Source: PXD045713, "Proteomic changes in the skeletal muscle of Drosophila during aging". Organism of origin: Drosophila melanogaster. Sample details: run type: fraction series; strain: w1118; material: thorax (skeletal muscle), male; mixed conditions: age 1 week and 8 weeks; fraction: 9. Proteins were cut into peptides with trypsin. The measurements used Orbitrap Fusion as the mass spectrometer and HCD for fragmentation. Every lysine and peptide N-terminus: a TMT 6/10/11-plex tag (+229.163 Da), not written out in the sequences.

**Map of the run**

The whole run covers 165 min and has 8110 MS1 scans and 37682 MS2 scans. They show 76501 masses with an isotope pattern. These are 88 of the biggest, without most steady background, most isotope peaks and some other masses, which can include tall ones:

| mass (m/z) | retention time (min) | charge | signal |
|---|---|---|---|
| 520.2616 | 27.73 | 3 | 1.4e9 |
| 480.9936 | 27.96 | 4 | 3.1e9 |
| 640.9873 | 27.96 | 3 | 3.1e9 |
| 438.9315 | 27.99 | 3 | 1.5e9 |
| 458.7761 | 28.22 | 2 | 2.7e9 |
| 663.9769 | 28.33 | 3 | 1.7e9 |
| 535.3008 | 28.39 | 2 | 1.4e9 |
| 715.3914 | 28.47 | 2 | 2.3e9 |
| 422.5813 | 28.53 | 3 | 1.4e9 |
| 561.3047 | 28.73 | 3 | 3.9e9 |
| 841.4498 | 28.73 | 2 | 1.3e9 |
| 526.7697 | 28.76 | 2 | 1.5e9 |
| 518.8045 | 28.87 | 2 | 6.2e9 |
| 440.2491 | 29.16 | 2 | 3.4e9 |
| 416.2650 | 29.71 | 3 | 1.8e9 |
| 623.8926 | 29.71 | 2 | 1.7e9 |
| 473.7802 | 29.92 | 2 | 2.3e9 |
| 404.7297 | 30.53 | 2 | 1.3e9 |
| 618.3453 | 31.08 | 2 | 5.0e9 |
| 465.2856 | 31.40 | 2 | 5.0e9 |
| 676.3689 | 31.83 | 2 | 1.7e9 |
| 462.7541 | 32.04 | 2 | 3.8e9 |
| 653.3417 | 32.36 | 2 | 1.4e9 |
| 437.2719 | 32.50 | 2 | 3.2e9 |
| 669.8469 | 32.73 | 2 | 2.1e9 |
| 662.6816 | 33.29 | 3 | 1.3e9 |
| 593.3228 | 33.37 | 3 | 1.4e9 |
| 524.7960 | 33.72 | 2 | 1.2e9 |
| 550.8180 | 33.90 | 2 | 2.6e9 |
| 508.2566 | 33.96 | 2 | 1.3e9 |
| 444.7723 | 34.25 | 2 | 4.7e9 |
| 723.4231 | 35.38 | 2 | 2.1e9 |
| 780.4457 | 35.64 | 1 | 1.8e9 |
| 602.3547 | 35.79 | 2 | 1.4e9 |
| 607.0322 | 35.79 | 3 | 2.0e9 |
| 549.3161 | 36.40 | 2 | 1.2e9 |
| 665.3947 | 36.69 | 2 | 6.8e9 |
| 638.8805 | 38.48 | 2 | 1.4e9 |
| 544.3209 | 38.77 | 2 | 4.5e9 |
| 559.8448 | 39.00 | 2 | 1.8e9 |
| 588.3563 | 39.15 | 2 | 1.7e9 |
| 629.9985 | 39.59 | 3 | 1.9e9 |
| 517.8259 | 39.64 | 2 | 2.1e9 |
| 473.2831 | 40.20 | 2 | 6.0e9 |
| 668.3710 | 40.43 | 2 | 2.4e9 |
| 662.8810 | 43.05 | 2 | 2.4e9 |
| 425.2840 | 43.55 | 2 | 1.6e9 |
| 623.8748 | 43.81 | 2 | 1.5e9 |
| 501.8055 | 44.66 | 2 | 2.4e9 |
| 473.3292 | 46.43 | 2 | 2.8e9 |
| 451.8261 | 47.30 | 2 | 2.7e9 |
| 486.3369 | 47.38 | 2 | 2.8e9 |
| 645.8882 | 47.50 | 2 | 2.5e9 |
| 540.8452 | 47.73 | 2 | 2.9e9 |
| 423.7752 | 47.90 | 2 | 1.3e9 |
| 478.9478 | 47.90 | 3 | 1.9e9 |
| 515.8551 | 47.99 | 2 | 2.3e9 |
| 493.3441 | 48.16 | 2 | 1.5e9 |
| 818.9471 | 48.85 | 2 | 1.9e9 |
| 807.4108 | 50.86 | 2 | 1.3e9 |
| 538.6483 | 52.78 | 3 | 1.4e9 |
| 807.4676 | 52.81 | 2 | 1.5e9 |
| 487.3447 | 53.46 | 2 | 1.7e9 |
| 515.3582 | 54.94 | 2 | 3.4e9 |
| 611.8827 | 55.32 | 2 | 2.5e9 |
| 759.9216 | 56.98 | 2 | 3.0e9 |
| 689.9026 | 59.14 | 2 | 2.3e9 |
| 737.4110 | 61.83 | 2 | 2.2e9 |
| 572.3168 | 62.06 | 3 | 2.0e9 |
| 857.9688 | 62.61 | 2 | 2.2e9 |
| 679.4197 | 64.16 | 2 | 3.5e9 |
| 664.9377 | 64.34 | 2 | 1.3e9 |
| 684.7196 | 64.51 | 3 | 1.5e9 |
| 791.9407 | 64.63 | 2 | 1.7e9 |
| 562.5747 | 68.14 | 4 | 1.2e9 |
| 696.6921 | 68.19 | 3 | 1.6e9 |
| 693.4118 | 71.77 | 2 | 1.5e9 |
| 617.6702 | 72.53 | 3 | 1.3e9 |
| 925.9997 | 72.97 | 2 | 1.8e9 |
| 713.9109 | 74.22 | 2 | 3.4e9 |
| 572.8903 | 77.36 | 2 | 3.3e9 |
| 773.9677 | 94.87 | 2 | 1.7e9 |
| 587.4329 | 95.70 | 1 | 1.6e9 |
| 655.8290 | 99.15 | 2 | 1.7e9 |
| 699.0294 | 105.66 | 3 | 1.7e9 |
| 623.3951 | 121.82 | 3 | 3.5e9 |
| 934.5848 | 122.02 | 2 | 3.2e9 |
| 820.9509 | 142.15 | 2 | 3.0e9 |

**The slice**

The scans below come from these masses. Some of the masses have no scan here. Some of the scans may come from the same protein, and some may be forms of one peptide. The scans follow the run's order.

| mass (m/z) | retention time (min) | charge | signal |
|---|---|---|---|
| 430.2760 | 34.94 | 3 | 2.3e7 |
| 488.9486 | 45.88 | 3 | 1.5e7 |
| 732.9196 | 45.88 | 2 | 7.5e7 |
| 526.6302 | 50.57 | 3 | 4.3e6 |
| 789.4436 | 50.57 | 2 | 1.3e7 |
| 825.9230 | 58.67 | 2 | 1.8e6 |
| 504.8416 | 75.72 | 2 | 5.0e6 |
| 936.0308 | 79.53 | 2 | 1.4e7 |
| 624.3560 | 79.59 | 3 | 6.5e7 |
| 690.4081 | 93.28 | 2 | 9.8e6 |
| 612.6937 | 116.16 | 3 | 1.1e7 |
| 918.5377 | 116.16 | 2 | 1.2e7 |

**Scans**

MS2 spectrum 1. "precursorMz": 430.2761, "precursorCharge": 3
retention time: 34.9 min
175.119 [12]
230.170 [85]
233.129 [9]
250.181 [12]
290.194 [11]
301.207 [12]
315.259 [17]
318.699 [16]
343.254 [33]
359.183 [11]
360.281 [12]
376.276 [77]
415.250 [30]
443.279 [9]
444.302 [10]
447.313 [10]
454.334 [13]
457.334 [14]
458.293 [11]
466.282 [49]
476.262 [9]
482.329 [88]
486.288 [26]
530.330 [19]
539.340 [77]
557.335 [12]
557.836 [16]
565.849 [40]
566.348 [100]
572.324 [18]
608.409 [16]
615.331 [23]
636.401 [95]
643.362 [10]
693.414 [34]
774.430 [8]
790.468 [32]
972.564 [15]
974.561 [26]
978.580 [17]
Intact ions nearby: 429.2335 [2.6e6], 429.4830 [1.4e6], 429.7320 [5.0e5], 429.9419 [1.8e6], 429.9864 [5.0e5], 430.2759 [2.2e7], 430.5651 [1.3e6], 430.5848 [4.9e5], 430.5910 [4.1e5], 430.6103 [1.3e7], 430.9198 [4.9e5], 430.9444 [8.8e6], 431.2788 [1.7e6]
Fragment matches: b2-NH3 at 482.329, intact tag at 230.170, y1 at 376.276, y2 at 539.340, y4 at 693.414, b1 at 343.254, y5 at 790.468, a1 at 315.259, y3^2+ at 318.699, b2^2+ at 250.181, b3-NH3^2+ at 290.194
Peptide matches:
  IRPGPYK	0.99

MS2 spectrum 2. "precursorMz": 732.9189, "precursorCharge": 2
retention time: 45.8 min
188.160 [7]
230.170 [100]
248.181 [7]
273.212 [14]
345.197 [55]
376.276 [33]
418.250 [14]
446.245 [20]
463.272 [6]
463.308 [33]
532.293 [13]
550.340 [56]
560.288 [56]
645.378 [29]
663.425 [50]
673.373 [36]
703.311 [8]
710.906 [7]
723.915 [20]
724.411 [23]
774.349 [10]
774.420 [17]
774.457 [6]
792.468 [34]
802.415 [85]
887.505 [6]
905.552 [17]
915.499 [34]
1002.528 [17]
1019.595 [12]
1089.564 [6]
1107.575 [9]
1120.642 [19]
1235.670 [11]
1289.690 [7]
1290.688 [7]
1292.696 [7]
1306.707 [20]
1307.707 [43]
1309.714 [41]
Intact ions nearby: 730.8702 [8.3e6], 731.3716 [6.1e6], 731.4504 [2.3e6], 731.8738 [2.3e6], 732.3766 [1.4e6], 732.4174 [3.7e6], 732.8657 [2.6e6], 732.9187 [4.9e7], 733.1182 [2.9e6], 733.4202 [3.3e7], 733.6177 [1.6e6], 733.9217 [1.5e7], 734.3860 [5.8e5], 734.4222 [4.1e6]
Fragment matches: intact tag at 230.170, b5 at 802.415, b3 at 560.288, y3 at 550.340, b1 at 345.197, y4 at 663.425, b4 at 673.373, y5 at 792.468, b6 at 915.499, y1 at 376.276, y2 at 463.308, a4 at 645.378, precursor-NH3^2+ at 724.411, b2 at 446.245, precursor-H2O^2+ at 723.915, y8 at 1120.642, y6 at 905.552, b7 at 1002.528, a5 at 774.420, a2 at 418.250, a3 at 532.293, y7 at 1019.595, a6 at 887.505, y5-H2O at 774.457, b8 at 1089.564
Peptide matches:
  DTNLELSSK	0.99

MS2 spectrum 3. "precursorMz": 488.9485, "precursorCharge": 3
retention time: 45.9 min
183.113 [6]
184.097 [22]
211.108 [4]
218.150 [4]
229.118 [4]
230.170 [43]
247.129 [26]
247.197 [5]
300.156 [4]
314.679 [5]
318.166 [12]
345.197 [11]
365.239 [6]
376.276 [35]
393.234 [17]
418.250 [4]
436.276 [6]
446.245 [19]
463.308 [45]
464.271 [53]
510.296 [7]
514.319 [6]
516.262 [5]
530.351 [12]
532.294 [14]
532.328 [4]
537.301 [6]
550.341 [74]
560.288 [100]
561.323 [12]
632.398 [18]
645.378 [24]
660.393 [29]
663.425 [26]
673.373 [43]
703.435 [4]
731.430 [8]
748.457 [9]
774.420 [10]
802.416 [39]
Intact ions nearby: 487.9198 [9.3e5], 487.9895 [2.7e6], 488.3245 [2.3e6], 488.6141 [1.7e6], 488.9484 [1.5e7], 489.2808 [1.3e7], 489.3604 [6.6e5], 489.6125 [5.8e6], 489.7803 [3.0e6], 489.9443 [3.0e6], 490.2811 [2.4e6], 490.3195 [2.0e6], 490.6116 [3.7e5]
The same neutral mass as scan 2, at another charge and at about the same time. Shared peaks include that scan's b2, b3, b4, b5, y1, y2, y3 and y4.
Fragment matches: b3 at 560.288, y3 at 550.341, y2 at 463.308, intact tag at 230.170, b4 at 673.373, b5 at 802.416, y1 at 376.276, y4 at 663.425, a4 at 645.378, b2 at 446.245, a3 at 532.294, b1 at 345.197, a5 at 774.420, y7^2+ at 510.296, y3-H2O at 532.328, a2 at 418.250
Peptide matches:
  DTNLELSSK	0.99

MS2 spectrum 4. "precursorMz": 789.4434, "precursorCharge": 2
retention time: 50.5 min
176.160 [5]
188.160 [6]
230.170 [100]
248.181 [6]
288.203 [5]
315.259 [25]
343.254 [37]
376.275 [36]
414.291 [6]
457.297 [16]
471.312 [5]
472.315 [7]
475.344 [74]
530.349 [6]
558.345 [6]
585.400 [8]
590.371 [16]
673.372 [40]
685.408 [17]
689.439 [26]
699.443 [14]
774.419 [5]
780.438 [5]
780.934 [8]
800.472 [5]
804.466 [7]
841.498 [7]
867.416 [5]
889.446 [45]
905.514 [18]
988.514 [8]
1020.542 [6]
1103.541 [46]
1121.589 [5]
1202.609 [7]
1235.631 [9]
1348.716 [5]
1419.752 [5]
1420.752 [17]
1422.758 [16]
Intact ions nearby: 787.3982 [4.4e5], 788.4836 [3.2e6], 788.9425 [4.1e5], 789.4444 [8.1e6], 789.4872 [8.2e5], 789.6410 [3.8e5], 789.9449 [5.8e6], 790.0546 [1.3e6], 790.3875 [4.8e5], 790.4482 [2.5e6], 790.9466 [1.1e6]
Fragment matches: intact tag at 230.170, y2 at 475.344, b8 at 1103.541, b6 at 889.446, b4 at 673.372, b1 at 343.254, y1 at 376.275, y4 at 689.439, a1 at 315.259, y6 at 905.514, b2 at 457.297, y3 at 590.371, y9 at 1235.631, b7 at 988.514, precursor-NH3^2+ at 780.934, b9 at 1202.609, y5 at 804.466, b3 at 558.345, a3 at 530.349, y7 at 1020.542, precursor-H2O^2+ at 780.438, y8 at 1121.589, b5 at 774.419
Peptide matches:
  LNTDTDVDVK	0.99

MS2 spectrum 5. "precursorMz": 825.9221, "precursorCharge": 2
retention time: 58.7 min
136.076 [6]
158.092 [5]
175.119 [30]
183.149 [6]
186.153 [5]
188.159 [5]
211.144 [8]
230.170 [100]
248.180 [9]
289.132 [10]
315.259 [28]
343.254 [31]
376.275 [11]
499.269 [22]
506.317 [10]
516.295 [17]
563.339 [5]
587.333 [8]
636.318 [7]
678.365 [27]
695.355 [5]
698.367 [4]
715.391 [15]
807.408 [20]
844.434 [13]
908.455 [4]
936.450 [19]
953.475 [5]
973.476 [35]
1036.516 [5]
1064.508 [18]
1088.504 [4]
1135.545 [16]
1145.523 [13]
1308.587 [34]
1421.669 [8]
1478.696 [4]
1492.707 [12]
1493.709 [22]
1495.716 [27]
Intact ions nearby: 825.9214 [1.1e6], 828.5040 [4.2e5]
Fragment matches: intact tag at 230.170, y8 at 973.476, y11 at 1308.587, b1 at 343.254, y1 at 175.119, a1 at 315.259, b4 at 678.365, y4-NH3 at 499.269, b5 at 807.408, b6 at 936.450, b7 at 1064.508, y4 at 516.295, b8 at 1135.545, y6 at 715.391, y7 at 844.434, y10 at 1145.523, b2 at 506.317, y2-NH3 at 289.132, y5 at 587.333, PL internal at 211.144, PL-CO internal at 183.149, imm. Y at 136.076, y1-NH3 at 158.092, a7 at 1036.516, b3 at 563.339, y9 at 1088.504, y6-NH3 at 698.367, a6 at 908.455
Peptide matches:
  IYGDEEQAPLMR	0.99

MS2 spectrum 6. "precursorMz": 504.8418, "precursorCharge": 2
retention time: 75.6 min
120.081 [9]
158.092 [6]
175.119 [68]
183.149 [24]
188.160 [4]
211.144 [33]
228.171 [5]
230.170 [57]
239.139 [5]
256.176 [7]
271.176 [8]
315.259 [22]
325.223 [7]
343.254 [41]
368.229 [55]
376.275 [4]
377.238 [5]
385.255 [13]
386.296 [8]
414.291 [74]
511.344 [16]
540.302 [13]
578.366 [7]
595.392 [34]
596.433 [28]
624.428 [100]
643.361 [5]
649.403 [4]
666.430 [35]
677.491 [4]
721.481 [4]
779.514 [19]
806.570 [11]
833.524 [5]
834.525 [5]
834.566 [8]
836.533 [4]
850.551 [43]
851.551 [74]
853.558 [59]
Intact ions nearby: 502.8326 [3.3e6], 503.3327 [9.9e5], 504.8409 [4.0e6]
Fragment matches: b4 at 624.428, b2 at 414.291, y1 at 175.119, intact tag at 230.170, y3-NH3 at 368.229, b1 at 343.254, y6 at 666.430, y5 at 595.392, PL internal at 211.144, a4 at 596.433, PL-CO internal at 183.149, a1 at 315.259, b3 at 511.344, y3 at 385.255, a6 at 806.570, b6 at 834.566, a2 at 386.296, y2-NH3 at 271.176, y5-NH3 at 578.366, y1-NH3 at 158.092, y6-NH3 at 649.403, b5 at 721.481
Peptide matches:
  LAPLPIR	0.99

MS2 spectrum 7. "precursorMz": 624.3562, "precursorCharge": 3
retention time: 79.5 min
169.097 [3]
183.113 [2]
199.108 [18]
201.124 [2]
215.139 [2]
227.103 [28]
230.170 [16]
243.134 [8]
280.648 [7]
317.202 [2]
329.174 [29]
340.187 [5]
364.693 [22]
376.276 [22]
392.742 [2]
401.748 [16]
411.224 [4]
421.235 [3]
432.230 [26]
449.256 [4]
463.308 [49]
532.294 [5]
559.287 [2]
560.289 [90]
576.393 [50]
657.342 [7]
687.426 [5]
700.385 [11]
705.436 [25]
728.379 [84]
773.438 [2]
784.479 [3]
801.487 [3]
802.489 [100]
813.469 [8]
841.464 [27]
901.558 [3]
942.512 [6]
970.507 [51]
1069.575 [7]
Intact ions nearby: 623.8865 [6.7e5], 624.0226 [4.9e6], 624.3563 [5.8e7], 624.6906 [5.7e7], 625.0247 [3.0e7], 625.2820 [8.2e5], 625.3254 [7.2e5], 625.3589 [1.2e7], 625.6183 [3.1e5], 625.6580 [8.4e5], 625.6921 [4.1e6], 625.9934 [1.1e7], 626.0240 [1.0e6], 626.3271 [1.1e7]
Fragment matches: y5 at 802.489, b3 at 560.289, b5 at 728.379, b7 at 970.507, y3 at 576.393, y2 at 463.308, PE internal at 227.103, b6 at 841.464, b2 at 432.230, y4 at 705.436, y1 at 376.276, PE-CO internal at 199.108, intact tag at 230.170, y5^2+ at 401.748, a5 at 700.385, IE internal at 243.134, a6 at 813.469, b8 at 1069.575, b4 at 657.342, a7 at 942.512, a3 at 532.294, PEL internal at 340.187, y4-H2O at 687.426, PAIE internal at 411.224, y5-H2O at 784.479, y6 at 901.558, PA internal at 169.097, y5-H2O^2+ at 392.742, IE-CO internal at 215.139, b1 at 317.202, LS-H2O internal at 183.113, LS internal at 201.124
Peptide matches:
  SDQPAIEVPELSK	0.99

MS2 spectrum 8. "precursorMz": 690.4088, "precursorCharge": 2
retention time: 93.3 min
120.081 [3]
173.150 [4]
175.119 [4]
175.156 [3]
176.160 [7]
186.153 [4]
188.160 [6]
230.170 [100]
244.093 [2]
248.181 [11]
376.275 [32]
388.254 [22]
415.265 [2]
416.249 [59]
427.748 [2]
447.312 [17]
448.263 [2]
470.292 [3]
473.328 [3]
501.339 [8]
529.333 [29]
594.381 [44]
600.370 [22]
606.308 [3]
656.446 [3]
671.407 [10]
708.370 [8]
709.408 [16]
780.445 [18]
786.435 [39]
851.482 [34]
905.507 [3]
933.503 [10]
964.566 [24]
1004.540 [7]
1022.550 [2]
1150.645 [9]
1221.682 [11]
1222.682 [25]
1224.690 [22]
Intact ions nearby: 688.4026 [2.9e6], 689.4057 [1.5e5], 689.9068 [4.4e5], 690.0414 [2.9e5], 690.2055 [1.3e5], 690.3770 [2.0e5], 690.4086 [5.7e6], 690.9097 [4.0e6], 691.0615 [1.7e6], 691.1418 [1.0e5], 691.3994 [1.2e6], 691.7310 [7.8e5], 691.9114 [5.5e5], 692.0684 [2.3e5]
Fragment matches: intact tag at 230.170, b1 at 416.249, y3 at 594.381, b5 at 786.435, y6 at 851.482, y1 at 376.275, b2 at 529.333, y7 at 964.566, a1 at 388.254, b3 at 600.370, y5 at 780.445, y2 at 447.312, y4 at 709.408, b6 at 933.503, b4 at 671.407, a2 at 501.339, b7 at 1004.540, imm. F at 120.081, a6 at 905.507
Peptide matches:
  WIAADFAK	0.99

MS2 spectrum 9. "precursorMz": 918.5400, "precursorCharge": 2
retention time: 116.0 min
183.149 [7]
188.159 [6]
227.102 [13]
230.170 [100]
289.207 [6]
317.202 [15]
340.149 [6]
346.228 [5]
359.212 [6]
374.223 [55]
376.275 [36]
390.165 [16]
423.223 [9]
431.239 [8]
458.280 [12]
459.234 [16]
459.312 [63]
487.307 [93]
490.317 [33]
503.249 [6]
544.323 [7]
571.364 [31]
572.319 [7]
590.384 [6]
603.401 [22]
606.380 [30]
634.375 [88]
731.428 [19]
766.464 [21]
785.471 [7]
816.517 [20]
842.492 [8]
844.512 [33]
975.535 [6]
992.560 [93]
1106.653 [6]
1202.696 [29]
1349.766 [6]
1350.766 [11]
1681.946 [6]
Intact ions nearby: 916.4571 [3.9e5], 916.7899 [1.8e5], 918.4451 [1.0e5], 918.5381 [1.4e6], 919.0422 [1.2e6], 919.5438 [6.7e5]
Fragment matches: intact tag at 230.170, y6 at 992.560, b3 at 487.307, b4 at 634.375, a3 at 459.312, b2 at 374.223, y1 at 376.275, b6 at 844.512, y2 at 490.317, a4 at 606.380, y8 at 1202.696, y3 at 603.401, y4 at 766.464, a6 at 816.517, b5 at 731.428, PEY internal at 390.165, b1 at 317.202, PE internal at 227.102, y7-H2O^2+ at 544.323, a1 at 289.207, y6-NH3 at 975.535, y9 at 1349.766, IPEY internal at 503.249, a2 at 346.228
Peptide matches:
  SGIFPIPEYLNK	0.99

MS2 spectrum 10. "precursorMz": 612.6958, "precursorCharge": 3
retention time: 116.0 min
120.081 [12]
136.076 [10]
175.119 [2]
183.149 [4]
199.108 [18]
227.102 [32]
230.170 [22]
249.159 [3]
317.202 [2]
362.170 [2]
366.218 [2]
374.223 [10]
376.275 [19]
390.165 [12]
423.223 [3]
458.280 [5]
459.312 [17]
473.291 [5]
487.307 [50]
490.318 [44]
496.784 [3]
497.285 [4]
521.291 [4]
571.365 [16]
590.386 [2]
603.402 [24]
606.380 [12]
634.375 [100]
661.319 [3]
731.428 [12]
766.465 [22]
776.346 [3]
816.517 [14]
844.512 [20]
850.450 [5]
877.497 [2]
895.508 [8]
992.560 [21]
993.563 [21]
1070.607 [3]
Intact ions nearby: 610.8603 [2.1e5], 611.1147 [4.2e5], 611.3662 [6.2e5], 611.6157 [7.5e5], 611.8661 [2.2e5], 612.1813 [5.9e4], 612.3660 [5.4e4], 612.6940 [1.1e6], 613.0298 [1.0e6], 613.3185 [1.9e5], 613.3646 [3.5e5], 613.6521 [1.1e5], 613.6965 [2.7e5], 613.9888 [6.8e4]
Same neutral mass as scan 9, at another charge and at about the same time. Shared peaks include scan 9's b4, b5, b6, y1, y2, y3, y4 and y6.
Fragment matches: b4 at 634.375, b3 at 487.307, y2 at 490.318, PE internal at 227.102, y3 at 603.402, y4 at 766.465, intact tag at 230.170, y6 iso1 at 993.563, y6 at 992.560, b6 at 844.512, y1 at 376.275, PE-CO internal at 199.108, a3 at 459.312, a6 at 816.517, b5 at 731.428, PEY internal at 390.165, a4 at 606.380, imm. F at 120.081, imm. Y at 136.076, b2 at 374.223, y5 at 895.508, y2-NH3 at 473.291, y6^2+ iso1 at 497.285, y6^2+ at 496.784, b8 at 1070.607, b1 at 317.202, y5-H2O at 877.497
Peptide matches:
  SGIFPIPEYLNK	0.99

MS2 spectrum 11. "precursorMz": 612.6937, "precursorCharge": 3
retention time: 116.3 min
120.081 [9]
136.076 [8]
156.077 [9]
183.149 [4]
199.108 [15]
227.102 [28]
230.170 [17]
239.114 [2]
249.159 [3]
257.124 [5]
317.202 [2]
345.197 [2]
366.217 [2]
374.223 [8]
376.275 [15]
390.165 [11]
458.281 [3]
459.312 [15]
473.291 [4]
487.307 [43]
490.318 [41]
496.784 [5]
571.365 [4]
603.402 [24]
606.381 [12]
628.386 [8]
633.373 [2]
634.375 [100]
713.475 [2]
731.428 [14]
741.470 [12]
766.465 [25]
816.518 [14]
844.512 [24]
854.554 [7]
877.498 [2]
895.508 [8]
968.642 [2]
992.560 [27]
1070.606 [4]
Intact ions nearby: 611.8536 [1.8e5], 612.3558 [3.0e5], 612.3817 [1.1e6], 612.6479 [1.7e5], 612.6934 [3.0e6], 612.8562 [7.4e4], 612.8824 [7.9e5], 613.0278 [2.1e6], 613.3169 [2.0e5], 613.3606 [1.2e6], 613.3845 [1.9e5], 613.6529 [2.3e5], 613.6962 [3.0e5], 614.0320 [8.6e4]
The same neutral mass as scan 9, in a different charge state and at about the same time. Shared peaks include that scan's b4, b5, b6, y1, y2, y3, y4 and y6.
Fragment matches: b4 at 634.375, b3 at 487.307, y2 at 490.318, PE internal at 227.102, y6 at 992.560, y4 at 766.465, b6 at 844.512, y3 at 603.402, intact tag at 230.170, PE-CO internal at 199.108, a3 at 459.312, y1 at 376.275, b5 at 731.428, a6 at 816.518, a4 at 606.381, PEY internal at 390.165, imm. F at 120.081, y5 at 895.508, b2 at 374.223, imm. Y at 136.076, y6^2+ at 496.784, y2-NH3 at 473.291, b8 at 1070.606, y5-H2O at 877.498, b1 at 317.202
Peptide matches:
  SGIFPIPEYLNK	0.99

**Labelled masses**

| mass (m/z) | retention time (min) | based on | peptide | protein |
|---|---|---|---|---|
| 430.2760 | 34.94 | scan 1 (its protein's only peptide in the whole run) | IRPGPYK | TM9SF2 (rests on one peptide) |
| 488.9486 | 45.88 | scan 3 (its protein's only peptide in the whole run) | DTNLELSSK | eIF3m (rests on one peptide) |
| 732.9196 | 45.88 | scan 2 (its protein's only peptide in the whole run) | DTNLELSSK | eIF3m (rests on one peptide) |
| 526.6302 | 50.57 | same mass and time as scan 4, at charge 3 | LNTDTDVDVK | Pp2A-29B |
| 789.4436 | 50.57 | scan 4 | LNTDTDVDVK | Pp2A-29B |
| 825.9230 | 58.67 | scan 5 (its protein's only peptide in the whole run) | IYGDEEQAPLMR | Uncharacterized protein, isoform B (A8JUZ7) (rests on one peptide) |
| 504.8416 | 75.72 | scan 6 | LAPLPIR | RE48687p (Q8IGQ3) |
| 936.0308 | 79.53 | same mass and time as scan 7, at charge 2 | SDQPAIEVPELSK | Coq8 |
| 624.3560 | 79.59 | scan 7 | SDQPAIEVPELSK | Coq8 |
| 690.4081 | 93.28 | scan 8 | WIAADFAK | RE48687p (Q8IGQ3) |
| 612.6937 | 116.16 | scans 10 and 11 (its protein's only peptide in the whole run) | SGIFPIPEYLNK | AMPKalpha (rests on one peptide) |
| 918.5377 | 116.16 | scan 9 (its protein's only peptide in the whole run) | SGIFPIPEYLNK | AMPKalpha (rests on one peptide) |

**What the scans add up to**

- Scans 6 and 8: 2 peptides of RE48687p (Dmel\CG13284, Q8IGQ3). These scans cover residues 124-131 and 307-313 of its 339 residues.